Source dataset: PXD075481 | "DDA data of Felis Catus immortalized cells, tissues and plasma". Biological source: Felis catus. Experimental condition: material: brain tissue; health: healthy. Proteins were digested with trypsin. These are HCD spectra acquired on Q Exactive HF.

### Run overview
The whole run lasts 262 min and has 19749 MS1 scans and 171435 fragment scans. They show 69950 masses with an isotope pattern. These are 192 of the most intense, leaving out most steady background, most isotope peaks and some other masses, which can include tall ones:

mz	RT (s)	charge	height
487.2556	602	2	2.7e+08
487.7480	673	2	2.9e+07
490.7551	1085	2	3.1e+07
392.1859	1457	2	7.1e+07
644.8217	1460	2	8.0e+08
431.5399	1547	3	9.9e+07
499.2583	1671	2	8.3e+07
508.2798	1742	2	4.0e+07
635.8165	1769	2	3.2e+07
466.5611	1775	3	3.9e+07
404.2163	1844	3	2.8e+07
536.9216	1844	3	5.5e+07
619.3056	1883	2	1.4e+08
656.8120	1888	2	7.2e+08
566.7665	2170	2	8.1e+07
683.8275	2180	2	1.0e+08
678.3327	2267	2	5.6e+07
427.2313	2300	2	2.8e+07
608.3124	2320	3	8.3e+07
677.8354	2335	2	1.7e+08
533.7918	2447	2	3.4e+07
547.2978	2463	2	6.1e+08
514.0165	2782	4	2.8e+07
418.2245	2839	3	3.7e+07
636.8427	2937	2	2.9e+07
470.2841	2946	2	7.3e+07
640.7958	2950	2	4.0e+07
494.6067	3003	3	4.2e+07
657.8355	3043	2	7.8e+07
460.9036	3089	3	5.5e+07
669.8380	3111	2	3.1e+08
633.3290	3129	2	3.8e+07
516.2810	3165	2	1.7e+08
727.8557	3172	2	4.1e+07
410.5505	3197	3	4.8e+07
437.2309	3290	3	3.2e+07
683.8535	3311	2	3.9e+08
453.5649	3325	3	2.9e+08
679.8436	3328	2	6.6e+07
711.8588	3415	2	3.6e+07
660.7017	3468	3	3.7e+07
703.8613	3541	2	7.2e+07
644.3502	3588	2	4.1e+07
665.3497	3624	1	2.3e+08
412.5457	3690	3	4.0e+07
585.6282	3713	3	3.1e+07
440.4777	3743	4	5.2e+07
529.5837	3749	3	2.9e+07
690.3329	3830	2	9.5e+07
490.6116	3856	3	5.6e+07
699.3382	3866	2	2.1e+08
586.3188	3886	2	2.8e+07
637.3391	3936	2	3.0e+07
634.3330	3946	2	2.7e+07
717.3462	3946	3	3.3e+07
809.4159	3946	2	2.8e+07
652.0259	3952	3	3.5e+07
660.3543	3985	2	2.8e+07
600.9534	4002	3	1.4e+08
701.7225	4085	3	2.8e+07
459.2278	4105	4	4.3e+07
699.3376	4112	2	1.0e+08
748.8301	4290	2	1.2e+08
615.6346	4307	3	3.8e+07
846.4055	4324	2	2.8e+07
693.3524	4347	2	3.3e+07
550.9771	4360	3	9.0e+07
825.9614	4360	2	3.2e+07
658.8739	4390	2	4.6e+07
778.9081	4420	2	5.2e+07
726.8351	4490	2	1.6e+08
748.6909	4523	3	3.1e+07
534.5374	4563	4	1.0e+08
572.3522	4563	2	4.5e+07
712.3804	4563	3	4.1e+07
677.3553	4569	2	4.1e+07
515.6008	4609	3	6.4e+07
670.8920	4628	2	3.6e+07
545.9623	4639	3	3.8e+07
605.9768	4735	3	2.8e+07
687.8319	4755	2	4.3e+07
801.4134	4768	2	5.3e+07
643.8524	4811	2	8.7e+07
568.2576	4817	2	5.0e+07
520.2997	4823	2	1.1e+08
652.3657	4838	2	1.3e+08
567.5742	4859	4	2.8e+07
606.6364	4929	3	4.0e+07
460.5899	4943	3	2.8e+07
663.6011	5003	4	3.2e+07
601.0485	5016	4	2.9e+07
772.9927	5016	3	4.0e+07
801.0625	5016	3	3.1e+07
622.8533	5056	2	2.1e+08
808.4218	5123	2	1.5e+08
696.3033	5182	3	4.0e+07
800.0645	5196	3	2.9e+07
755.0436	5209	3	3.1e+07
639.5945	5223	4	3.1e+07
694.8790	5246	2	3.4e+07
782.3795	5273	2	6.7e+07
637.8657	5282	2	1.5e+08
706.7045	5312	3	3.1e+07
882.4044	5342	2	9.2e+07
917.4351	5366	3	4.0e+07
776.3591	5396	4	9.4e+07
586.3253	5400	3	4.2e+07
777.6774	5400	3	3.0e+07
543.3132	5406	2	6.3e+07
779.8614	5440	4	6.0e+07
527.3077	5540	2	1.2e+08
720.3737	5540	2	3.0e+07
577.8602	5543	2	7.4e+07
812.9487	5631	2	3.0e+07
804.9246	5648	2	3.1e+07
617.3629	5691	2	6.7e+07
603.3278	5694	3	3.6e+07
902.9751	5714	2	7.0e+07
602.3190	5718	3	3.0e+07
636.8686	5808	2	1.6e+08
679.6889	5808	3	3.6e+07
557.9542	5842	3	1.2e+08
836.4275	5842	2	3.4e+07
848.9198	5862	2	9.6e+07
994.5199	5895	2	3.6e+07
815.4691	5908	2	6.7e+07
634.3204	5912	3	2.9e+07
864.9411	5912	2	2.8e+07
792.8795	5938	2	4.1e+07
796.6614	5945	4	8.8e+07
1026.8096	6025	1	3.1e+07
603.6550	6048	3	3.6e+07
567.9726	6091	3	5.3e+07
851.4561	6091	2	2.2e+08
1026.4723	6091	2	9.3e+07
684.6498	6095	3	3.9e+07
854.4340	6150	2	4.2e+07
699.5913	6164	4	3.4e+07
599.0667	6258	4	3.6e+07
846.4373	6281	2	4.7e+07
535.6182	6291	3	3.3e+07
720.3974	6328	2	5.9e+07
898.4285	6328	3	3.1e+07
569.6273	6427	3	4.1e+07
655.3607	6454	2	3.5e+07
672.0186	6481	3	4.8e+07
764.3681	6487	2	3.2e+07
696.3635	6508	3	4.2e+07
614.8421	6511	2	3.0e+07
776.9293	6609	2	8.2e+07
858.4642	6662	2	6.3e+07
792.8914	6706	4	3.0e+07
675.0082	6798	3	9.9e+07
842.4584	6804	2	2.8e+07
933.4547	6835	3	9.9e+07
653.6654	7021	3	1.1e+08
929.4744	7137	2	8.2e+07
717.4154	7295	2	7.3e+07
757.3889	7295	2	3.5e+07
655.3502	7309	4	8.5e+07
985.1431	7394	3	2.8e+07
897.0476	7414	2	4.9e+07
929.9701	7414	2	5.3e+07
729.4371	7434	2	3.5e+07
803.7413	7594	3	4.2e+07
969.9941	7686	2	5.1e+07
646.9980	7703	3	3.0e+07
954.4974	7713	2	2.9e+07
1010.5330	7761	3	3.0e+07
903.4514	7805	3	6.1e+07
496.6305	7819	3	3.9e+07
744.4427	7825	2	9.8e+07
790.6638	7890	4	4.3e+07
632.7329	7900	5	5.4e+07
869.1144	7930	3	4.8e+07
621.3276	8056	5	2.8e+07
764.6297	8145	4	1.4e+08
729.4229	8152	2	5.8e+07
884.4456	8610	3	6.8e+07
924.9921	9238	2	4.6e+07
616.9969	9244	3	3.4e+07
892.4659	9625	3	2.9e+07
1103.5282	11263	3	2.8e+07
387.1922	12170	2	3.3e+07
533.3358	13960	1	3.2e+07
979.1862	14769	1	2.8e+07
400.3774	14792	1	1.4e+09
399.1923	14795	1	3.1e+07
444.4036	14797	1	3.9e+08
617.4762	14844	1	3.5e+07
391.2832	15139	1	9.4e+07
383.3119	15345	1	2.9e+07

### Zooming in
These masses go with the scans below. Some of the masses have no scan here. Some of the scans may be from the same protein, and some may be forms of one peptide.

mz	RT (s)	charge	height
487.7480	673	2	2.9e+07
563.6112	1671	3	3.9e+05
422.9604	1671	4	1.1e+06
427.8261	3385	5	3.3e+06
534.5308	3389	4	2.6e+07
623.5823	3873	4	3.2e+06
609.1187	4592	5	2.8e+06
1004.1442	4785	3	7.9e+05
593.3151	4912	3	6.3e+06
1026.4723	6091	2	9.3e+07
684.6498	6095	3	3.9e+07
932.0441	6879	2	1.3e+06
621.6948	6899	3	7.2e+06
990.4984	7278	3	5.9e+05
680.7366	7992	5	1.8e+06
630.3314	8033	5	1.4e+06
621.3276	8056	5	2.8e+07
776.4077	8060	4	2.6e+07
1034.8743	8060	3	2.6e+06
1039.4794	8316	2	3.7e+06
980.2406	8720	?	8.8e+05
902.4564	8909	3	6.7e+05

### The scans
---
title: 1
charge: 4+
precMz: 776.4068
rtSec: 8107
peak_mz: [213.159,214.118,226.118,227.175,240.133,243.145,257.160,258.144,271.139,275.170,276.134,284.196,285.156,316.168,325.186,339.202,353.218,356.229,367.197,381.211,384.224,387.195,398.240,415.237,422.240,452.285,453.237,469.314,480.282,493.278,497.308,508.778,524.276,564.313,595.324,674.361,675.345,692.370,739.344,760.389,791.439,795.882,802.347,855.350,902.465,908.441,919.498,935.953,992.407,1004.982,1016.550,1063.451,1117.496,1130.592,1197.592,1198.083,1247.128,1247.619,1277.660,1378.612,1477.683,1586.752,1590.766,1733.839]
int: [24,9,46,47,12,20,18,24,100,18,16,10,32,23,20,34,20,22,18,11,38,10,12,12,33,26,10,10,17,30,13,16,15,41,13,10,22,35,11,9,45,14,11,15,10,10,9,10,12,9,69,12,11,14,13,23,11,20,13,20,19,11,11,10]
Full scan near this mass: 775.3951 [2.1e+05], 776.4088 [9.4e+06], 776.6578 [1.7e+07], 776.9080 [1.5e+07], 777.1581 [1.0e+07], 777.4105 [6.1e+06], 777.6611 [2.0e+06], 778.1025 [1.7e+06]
Assignment: LLGNVLVCVLAHHFGHDFNPQVQAAFQK
Certainty: confident
Fragment ions:
271.14,int GNV
1016.55,y9
227.18,b2
226.12,int PQ
791.44,y7
564.31,y5
384.22,int LGNV
692.37,y6
422.24,y3
285.16,int LGN
493.28,y4
258.14,y2-17
213.16,int VL
316.17,int LVC
675.35,y6-17
325.19,int PQV
257.16,y2-18
275.17,y2
480.28,b5-17
508.78,y9(2+)
276.13,int FQ
1130.59,y10
497.31,b5
1277.66,y11
415.24,int VLVC
398.24,b4
381.21,b4-17
1586.75,y14
284.20,b3
469.31,a5
902.47,y24(3+)
1733.84,y15
935.95,y16(2+)
919.50,y8
214.12,int NV

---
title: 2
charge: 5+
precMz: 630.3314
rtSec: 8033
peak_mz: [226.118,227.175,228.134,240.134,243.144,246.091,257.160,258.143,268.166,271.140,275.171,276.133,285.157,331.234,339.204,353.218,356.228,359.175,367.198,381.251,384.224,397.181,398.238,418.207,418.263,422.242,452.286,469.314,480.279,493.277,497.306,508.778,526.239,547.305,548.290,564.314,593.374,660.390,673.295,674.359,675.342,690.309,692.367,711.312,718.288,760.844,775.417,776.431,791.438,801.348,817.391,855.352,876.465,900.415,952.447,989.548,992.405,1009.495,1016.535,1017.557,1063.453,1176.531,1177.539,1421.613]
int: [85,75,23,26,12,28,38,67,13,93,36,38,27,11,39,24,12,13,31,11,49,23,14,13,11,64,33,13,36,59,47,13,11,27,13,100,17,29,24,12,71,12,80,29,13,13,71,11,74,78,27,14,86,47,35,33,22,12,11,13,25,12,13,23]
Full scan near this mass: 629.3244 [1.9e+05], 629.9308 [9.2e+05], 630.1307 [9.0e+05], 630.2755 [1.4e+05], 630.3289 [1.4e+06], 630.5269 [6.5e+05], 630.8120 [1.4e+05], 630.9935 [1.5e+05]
Assignment: unidentified

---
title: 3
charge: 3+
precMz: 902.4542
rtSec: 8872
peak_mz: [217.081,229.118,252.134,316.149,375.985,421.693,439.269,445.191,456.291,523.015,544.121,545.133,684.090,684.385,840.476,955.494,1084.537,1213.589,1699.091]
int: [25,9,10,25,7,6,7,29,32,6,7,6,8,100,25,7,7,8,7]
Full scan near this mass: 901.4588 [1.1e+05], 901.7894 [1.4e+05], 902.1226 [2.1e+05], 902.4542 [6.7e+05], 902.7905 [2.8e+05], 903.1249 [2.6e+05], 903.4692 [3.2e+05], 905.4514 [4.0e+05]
Assignment: SEVEIPATVTAFVFEEDGVPMPALR isolated at M+1
Certainty: probable
Fragment ions:
684.39,y6
456.29,y4
445.19,b4
840.48,y8
316.15,b3
217.08,b2
229.12,int EV
1213.59,y11
1084.54,y10
955.49,y9
439.27,y4-17

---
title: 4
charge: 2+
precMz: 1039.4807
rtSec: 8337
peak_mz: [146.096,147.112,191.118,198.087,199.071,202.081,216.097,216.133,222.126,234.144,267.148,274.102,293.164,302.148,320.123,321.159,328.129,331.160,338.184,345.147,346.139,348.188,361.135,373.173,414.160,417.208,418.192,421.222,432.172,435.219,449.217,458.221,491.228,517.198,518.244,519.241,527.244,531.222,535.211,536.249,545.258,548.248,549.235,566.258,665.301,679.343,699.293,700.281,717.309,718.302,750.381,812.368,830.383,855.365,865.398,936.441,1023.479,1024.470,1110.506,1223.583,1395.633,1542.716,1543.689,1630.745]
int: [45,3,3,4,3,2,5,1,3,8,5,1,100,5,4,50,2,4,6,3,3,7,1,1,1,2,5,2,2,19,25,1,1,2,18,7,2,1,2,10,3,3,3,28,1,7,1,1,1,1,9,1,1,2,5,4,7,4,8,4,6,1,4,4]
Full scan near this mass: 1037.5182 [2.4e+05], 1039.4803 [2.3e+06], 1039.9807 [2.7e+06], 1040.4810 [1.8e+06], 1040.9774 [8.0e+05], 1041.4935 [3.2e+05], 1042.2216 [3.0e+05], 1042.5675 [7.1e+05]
Assignment: [+26.0157]-FFQSFGDLSSADAIMSNSK
Certainty: probable
Fragment ions:
293.16,a2
321.16,b2
146.10,a1
566.26,y5
449.22,b3
435.22,y4
536.25,b4
750.38,y7
1110.51,y11
234.14,y2
679.34,y6
1023.48,y10
348.19,y3
1395.63,y14
865.40,y8
418.19,y4-17
216.10,int QS
1223.58,y12
320.12,int FGD
936.44,y9
198.09,int QS-18
331.16,y3-17
549.24,y5-17
548.25,y5-18
147.11,y1
202.08,int SN
421.22,a3
417.21,y4-18
855.37,b7
665.30,b5-18
361.14,int SSAD
216.13,y2-18
373.17,int GDLS
274.10,int SAD
1542.72,y15

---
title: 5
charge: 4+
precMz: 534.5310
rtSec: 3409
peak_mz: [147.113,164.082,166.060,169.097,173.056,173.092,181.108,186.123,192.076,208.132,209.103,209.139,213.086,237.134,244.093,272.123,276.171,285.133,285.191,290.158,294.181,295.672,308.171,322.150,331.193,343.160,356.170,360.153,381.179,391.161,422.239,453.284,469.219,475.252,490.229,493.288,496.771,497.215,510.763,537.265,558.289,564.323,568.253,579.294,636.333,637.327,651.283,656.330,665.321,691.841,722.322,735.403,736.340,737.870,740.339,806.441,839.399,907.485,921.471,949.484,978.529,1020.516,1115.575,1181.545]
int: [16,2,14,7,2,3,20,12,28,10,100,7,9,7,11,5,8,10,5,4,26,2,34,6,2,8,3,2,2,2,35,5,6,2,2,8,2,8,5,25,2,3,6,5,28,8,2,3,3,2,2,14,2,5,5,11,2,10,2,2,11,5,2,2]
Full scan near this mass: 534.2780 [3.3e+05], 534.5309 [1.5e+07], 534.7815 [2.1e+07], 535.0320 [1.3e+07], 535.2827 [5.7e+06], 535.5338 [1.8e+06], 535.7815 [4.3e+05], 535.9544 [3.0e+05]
Assignment: AHVGKPAPDFHATAVVDGAFK
Certainty: confident
Fragment ions:
209.10,b2
422.24,y4
308.17,b3
636.33,y6
294.18,y2
537.27,y5
181.11,a2
147.11,y1
735.40,y7
186.12,int GK
244.09,int DGA
978.53,y10
806.44,y8
285.13,int FH
907.49,y9
213.09,int PD
493.29,b5
276.17,y2-18
497.22,int PDFH
343.16,int VDGA
237.13,int HV
169.10,int PA
209.14,int HV-28
568.25,int PDFHA
579.29,b11(2+)
1020.52,b10
285.19,int VGK
510.76,b10(2+)
272.12,int VDG
737.87,y14(2+)
290.16,b3-18
656.33,b13-18(2+)
173.09,int AT
356.17,int FHA
173.06,int DG
331.19,b7(2+)
295.67,b6(2+)
1115.58,y11
558.29,y11(2+)
691.84,b14-18(2+)
921.47,b19(2+)
360.15,int PDF
391.16,int DGAF

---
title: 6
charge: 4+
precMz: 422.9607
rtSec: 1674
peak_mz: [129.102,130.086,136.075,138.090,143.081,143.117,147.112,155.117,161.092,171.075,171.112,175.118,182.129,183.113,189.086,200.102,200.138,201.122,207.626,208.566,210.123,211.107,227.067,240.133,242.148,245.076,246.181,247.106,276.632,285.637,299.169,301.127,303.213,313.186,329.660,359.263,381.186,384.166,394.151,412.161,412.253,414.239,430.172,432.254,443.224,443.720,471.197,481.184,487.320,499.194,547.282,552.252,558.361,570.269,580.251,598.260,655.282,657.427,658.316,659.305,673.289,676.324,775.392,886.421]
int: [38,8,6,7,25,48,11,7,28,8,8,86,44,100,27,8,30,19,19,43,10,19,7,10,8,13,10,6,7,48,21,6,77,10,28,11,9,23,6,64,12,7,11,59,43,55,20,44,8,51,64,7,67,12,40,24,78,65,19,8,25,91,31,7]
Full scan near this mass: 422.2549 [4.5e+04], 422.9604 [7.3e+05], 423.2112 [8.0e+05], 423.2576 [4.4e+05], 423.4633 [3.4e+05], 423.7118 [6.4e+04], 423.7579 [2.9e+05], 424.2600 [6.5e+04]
Assignment: EYHSVGIQVEDEKR
Certainty: confident
Fragment ions:
676.32,y5
175.12,y1
655.28,b6-18
303.21,y2
412.16,b3-18
547.28,y4
432.25,y3
443.72,y7-17(2+)
499.19,b4-18
143.12,int GI-28
443.22,y7-18(2+)
775.39,y6
329.66,y5-18(2+)
673.29,b6
598.26,b5-18
299.17,int GIQ
658.32,y5-18
207.63,y3-18(2+)
245.08,int ED
430.17,b3
381.19,int HSVG
171.11,int GI
242.15,int IQ
886.42,y7-17
227.07,int ED-18
136.08,imm(Y)
301.13,int YH

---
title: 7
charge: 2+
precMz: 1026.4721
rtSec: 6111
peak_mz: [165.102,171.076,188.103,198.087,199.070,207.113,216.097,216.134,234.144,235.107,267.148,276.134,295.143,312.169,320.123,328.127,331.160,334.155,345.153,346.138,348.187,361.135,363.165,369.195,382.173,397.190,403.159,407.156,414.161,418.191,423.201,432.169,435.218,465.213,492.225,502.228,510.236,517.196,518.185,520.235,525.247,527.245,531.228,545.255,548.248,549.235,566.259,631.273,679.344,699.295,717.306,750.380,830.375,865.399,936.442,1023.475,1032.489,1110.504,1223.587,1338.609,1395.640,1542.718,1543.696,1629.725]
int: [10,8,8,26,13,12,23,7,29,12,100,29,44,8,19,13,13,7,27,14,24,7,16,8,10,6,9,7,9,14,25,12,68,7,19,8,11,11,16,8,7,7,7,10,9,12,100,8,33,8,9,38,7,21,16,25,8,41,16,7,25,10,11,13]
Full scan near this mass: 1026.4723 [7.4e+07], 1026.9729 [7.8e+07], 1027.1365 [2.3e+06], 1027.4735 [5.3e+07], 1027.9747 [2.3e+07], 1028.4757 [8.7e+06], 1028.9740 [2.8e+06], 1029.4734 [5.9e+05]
Against scan 4, this peptide measures about 26.02 Da lighter. Shared peaks include scan 4's y7, y8, y9, y10, y11, y12, y14 and y15. Moved by the same mass: scan 4's b2 to 295.14, b3 to 423.20, b4 to 510.24.
Assignment: FFQSFGDLSSADAIMSNSK
Certainty: confident
Fragment ions:
566.26,y5
267.15,a2
435.22,y4
295.14,b2
1110.50,y11
750.38,y7
679.34,y6
234.14,y2
276.13,int FQ
345.15,int FQS-18
198.09,int QS-18
1023.48,y10
423.20,b3
1395.64,y14
348.19,y3
216.10,int QS
865.40,y8
320.12,int FGD
492.23,b4-18
936.44,y9
1223.59,y12
363.17,int FQS
418.19,y4-17
331.16,y3-17
1629.73,y16
207.11,int SF-28
549.24,y5-17
235.11,int SF
510.24,b4
1542.72,y15
548.25,y5-18
188.10,int QS-28
361.14,int SSAD
216.13,y2-18
407.16,int SFGD
1338.61,y13

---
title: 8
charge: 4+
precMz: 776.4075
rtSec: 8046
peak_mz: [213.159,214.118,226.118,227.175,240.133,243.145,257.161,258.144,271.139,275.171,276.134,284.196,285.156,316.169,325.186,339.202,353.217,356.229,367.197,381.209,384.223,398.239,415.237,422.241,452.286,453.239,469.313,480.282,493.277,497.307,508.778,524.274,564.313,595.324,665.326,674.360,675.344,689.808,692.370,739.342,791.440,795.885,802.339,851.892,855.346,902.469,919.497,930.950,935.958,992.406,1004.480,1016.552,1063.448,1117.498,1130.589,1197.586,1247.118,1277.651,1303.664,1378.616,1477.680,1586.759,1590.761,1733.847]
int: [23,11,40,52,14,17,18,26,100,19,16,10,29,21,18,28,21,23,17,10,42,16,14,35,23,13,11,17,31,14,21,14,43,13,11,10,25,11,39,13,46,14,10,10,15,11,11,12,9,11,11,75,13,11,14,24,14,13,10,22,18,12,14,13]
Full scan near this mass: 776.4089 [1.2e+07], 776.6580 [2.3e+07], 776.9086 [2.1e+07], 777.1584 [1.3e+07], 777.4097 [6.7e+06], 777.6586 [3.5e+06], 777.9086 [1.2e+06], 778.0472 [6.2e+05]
The same precursor as scan 1. Shared peaks include scan 1's y9, y9(2+), y10, y11, y14, y15, y16(2+) and y24(3+).
Assignment: LLGNVLVCVLAHHFGHDFNPQVQAAFQK
Certainty: confident
Fragment ions:
271.14,int GNV
1016.55,y9
227.18,b2
791.44,y7
564.31,y5
384.22,int LGNV
226.12,int PQ
692.37,y6
422.24,y3
493.28,y4
285.16,int LGN
258.14,y2-17
675.34,y6-17
1197.59,y21(2+)
213.16,int VL
508.78,y9(2+)
316.17,int LVC
275.17,y2
325.19,int PQV
257.16,y2-18
480.28,b5-17
276.13,int FQ
398.24,b4
497.31,b5
1130.59,y10
1247.12,y22(2+)
415.24,int VLVC
1277.65,y11
1733.85,y15
1586.76,y14
902.47,y24(3+)
919.50,y8
1004.48,y17(2+)
214.12,int NV
469.31,a5
1303.66,y23(2+)
284.20,b3
381.21,b4-17
935.96,y16(2+)

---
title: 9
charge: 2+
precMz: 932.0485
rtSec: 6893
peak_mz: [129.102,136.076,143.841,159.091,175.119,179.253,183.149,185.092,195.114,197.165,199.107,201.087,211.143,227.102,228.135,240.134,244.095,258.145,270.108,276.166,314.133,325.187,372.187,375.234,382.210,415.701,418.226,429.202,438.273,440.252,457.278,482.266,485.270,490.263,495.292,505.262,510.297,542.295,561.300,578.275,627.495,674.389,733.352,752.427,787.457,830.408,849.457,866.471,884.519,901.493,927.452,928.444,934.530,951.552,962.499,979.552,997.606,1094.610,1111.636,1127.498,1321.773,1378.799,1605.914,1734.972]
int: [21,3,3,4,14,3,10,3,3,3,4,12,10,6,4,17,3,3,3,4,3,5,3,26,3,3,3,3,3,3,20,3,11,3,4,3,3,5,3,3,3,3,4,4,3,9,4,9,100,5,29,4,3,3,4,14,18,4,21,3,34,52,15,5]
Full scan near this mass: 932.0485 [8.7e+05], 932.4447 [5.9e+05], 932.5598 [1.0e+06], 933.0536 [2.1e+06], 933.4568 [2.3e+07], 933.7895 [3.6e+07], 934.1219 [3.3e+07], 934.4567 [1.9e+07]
Assignment: KEGGLGPLNIPLLADVTR
Certainty: probable
Fragment ions:
884.52,y8
1378.80,y13
1321.77,y12
375.23,y3
1111.64,y10
457.28,a5
997.61,y9
240.13,b2-18
1605.91,y16
979.55,b10
175.12,y1
485.27,b5
183.15,int PL-28
211.14,int PL
866.47,b9
542.30,b6
325.19,int PLN
1734.97,y17
276.17,y2
228.14,int LN
849.46,b9-17
752.43,b8
1094.61,y10-17
674.39,y6
561.30,y5
438.27,int PLNI
490.26,y4
258.15,b2
787.46,y7
372.19,b4
382.21,int GPLN
244.10,int EGG

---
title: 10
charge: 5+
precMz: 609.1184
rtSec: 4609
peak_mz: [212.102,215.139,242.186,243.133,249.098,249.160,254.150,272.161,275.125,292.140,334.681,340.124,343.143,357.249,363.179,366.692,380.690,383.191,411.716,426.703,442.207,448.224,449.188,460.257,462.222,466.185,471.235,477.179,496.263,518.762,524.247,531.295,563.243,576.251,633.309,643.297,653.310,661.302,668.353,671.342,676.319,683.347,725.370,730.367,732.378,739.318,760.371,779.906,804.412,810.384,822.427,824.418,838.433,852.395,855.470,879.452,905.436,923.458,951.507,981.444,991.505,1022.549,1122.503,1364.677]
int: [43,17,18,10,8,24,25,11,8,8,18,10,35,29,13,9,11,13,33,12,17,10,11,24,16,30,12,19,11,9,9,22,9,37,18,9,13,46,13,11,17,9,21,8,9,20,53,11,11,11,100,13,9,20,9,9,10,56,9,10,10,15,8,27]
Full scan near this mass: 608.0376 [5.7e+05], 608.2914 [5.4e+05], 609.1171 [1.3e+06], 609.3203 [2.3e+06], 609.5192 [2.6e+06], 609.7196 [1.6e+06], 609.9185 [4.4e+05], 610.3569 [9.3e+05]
Assignment: ALSDHHVYLEGTLLKPNMVTPGHACPIK
Certainty: confident
Fragment ions:
822.43,y8
760.37,b7
661.30,b6
212.10,int PN
343.14,int PNM
411.72,y8(2+)
466.19,int PGHAC
357.25,y3
1364.68,y13
254.15,b3-18
460.26,y4
531.30,y5
725.37,y7
334.68,y6(2+)
242.19,y2-18
633.31,a6
442.21,int PNMV
215.14,int TL
462.22,b8(2+)
1022.55,y10
363.18,int PGHA
653.31,b12-18(2+)
668.35,y6
471.24,int KPNM
272.16,b3
380.69,b7(2+)
340.12,int SDH
243.13,int LE
732.38,a7
524.25,b5
518.76,b9(2+)
643.30,b6-18
292.14,int PGH
275.13,int HH

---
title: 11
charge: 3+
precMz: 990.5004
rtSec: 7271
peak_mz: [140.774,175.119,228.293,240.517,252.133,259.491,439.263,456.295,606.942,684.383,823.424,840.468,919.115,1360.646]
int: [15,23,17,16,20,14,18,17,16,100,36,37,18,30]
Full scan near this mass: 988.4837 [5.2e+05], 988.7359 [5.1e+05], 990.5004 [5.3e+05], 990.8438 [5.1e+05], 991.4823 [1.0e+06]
Assignment: HKSEVEIPATVTAFVFEEDGVPMPALR
Certainty: possible
Fragment ions:
684.38,y6
840.47,y8
823.42,b7
1360.65,y12
175.12,y1
439.26,y4-17
456.30,y4

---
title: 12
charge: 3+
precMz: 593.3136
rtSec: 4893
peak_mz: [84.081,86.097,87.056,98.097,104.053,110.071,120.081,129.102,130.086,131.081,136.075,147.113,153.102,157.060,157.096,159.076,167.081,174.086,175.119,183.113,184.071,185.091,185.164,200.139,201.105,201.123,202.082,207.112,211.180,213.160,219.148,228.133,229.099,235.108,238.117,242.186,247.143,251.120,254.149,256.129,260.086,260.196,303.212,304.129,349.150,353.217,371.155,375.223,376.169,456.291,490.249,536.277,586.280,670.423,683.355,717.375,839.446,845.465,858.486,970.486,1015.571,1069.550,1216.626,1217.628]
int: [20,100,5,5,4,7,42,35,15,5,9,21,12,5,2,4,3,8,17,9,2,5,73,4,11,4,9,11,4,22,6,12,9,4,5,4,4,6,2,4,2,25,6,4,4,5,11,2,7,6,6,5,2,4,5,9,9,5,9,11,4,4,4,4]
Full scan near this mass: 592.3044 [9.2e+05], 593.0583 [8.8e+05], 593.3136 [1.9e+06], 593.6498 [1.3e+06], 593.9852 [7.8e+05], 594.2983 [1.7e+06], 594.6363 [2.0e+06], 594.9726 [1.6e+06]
Assignment: VLNSFSDGLKNIDDLK
Certainty: confident
Fragment ions:
86.10,imm(L/I)
185.16,a2
120.08,imm(F)
129.10,y1-18
260.20,y2
213.16,b2
147.11,y1
84.08,imm(K-17)
130.09,y1-17
228.13,int LN
207.11,int SF-28
717.38,y6
202.08,int NS
174.09,int NS-28
490.25,y4
845.47,y7
87.06,imm(N)
1217.63,y11
200.14,int LN-28
242.19,y2-18
1015.57,y9
235.11,int SF
349.15,int NSF
184.07,int NS-18
375.22,y3
260.09,int SDG

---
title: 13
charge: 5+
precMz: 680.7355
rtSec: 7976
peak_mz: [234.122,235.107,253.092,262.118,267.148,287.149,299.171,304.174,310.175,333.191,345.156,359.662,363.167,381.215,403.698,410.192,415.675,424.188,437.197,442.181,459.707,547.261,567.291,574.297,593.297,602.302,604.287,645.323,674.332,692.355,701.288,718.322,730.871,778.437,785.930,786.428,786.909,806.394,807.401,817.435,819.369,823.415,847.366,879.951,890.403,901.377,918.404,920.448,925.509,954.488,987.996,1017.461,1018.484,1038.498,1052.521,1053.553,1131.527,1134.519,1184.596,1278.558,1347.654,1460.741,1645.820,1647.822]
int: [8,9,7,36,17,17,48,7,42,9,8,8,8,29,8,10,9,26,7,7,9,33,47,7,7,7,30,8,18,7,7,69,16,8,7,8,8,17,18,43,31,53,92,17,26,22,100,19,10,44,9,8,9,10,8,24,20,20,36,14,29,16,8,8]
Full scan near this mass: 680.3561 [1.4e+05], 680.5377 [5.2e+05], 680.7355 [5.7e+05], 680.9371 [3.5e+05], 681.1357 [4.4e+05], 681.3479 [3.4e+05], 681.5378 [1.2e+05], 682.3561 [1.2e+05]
Assignment: FRQDGNEAVGGFFSQIGQLYMVHHLWAYK isolated at M+1
Certainty: likely
Next best: FRQDGNEAVGGFFSQ[+0.9840]IGQLYMVHHLWAYK - unlikely
Either deamidation, or the instrument picked a heavier isotope.
Fragment ions (best match):
918.40,b8
847.37,b7
718.32,b6
823.42,y13(2+)
299.17,int QIG
567.29,y4
954.49,y7
817.44,y6
310.18,y2
262.12,int GGF
1184.60,y9
547.26,b4
819.37,a7
604.29,b5
1347.65,y10
381.22,y3
890.40,a8
424.19,b7(2+)
1053.55,y8
901.38,b8-17
1131.53,b11
674.33,y10(2+)
879.95,y14(2+)
287.15,b2-17
730.87,y11(2+)
1460.74,y11
1278.56,b12
415.68,b7-17(2+)
459.71,b8(2+)
235.11,int FS
1645.82,y13
1052.52,y17-17(2+)
1017.46,b9
359.66,b6(2+)
304.17,b2
701.29,b6-17

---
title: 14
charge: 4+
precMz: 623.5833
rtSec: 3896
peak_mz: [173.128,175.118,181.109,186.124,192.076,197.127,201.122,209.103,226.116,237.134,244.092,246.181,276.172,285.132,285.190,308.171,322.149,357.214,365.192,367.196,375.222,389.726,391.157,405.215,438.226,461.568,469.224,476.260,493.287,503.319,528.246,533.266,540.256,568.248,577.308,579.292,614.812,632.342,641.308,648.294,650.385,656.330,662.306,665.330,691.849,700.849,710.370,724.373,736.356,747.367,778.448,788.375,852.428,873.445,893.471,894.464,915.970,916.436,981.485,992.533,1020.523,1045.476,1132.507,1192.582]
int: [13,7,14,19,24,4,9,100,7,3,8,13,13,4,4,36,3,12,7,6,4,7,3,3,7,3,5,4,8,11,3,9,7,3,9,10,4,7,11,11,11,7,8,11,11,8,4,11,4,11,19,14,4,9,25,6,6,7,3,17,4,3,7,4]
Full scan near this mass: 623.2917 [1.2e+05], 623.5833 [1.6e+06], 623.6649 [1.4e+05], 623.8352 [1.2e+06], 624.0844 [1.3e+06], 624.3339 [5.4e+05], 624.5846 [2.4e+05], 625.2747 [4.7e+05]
Compared with scan 5, this peptide measures about 356.21 Da heavier. The peaks in common include scan 5's b2, b3, b5, b10 and b11(2+). Moved by the same mass: that scan's y1 to 503.32 (y4 here), y2 to 650.39 (y5 here), y4 to 778.45 (y7 here), y5 to 893.47 (y8 here), y6 to 992.53 (y9 here).
Assignment: AHVGKPAPDFHATAVVDGAFKEVK
Certainty: confident
Fragment ions:
209.10,b2
308.17,b3
893.47,y8
186.12,int GK
778.45,y7
992.53,y9
181.11,a2
246.18,y2
276.17,int FK
357.21,y3-18
503.32,y4
650.39,y5
665.33,b13(2+)
691.85,b14-18(2+)
579.29,b11(2+)
873.45,b9
700.85,b14(2+)
493.29,b5
244.09,int DGA
632.34,y12(2+)
656.33,b13-18(2+)
389.73,y7(2+)
365.19,b4
915.97,y17(2+)
476.26,b5-17
285.13,int FH
1020.52,b10
375.22,y3
614.81,b12(2+)
285.19,int VGK
237.13,int HV
528.25,int PAPDF
405.22,int FKE
391.16,int DGAF
568.25,int PDFHA

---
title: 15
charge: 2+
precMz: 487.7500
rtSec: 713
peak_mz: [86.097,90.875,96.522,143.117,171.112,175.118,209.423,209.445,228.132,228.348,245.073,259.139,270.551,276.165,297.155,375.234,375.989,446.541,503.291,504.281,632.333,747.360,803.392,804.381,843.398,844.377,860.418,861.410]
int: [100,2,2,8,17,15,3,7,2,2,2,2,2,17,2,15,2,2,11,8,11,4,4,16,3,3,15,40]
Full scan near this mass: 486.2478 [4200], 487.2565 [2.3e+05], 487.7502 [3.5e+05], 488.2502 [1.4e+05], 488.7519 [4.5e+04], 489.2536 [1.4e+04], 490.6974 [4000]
Assignment: IGGSERCPR
Certainty: likely
Next best: GPTSQESIR - unlikely
More than one peptide fits the precursor and some of the fragments.
Fragment ions (best match):
86.10,imm(L/I)
861.41,y8
171.11,b2
804.38,y7
175.12,y1
143.12,a2
747.36,y6
843.40,y8-18
844.38,y8-17
228.13,b3
297.16,b4-18

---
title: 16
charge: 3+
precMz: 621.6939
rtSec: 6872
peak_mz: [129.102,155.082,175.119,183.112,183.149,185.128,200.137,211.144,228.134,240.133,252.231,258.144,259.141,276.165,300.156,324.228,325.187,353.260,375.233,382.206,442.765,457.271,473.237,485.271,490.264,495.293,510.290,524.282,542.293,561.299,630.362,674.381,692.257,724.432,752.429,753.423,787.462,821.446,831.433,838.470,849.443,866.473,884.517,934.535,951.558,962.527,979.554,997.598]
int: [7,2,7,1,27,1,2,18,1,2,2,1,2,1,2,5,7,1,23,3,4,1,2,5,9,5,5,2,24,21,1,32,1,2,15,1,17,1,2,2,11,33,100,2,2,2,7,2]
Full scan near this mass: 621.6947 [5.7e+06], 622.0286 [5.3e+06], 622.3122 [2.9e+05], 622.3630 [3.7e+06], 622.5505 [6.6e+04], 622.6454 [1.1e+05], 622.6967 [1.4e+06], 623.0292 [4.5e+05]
The same neutral mass as scan 9, in a different charge state and at about the same time. The peaks in common include scan 9's y2, y3, y4, y5, y6, y7, y8 and y9.
Assignment: KEGGLGPLNIPLLADVTR
Certainty: confident
Fragment ions:
884.52,y8
866.47,b9
674.38,y6
183.15,int PL-28
542.29,b6
375.23,y3
561.30,y5
211.14,int PL
787.46,y7
752.43,b8
849.44,b9-17
490.26,y4
979.55,b10
175.12,y1
325.19,int PLN
324.23,int IPL
485.27,b5
510.29,int PLLAD
442.77,y8(2+)
382.21,int GPLN
951.56,a10
259.14,y2-17
300.16,int LAD
724.43,a8
524.28,b6-18
997.60,y9
155.08,int GP
962.53,b10-17
240.13,b2-18
473.24,y4-17
228.13,int LN
276.17,y2
258.14,b2
185.13,int LA

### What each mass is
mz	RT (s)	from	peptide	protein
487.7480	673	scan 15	IGGSERCPR (uncertain)	CSRP1, if the peptide is right
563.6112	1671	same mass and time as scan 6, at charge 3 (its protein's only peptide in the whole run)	EYHSVGIQVEDEKR	DLGAP2 (rests on one peptide)
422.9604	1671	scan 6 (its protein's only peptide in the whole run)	EYHSVGIQVEDEKR	DLGAP2 (rests on one peptide)
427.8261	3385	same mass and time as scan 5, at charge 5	AHVGKPAPDFHATAVVDGAFK	PRDX2
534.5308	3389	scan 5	AHVGKPAPDFHATAVVDGAFK	PRDX2
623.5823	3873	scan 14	AHVGKPAPDFHATAVVDGAFKEVK	PRDX2
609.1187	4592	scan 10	ALSDHHVYLEGTLLKPNMVTPGHACPIK	ALDOC
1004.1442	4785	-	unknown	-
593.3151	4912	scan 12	VLNSFSDGLKNIDDLK	HBB (or a close relative)
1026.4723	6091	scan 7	FFQSFGDLSSADAIMSNSK	a variant or close relative of HBB
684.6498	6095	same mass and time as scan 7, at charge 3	FFQSFGDLSSADAIMSNSK	a variant or close relative of HBB
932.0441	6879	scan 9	KEGGLGPLNIPLLADVTR	PRDX2
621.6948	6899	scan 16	KEGGLGPLNIPLLADVTR	PRDX2
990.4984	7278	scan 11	HKSEVEIPATVTAFVFEEDGVPMPALR (uncertain)	ADD2, if the peptide is right
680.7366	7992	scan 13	FRQDGNEAVGGFFSQIGQLYMVHHLWAYK isolated at M+1 (uncertain)	NIPSNAP2
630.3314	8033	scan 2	unknown	-
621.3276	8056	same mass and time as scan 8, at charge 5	LLGNVLVCVLAHHFGHDFNPQVQAAFQK	HBB (or a close relative)
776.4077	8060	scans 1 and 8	LLGNVLVCVLAHHFGHDFNPQVQAAFQK	HBB (or a close relative)
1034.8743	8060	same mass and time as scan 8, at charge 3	LLGNVLVCVLAHHFGHDFNPQVQAAFQK	HBB (or a close relative)
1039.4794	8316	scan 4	[+26.0157]-FFQSFGDLSSADAIMSNSK	a variant or close relative of HBB
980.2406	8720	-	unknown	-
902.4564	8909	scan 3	SEVEIPATVTAFVFEEDGVPMPALR isolated at M+1	ADD2

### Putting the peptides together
- Scans 1, 4, 7, 8 and 12: 3 peptides of Hemoglobin subunit beta-A/B (HBB, P07412) or of its close relatives.
- Scans 5, 9, 14 and 16: 3 peptides of Peroxiredoxin-2 (PRDX2, A0ABI8ARQ5). These scans cover residues 6-29 and 92-109 of its 198 residues.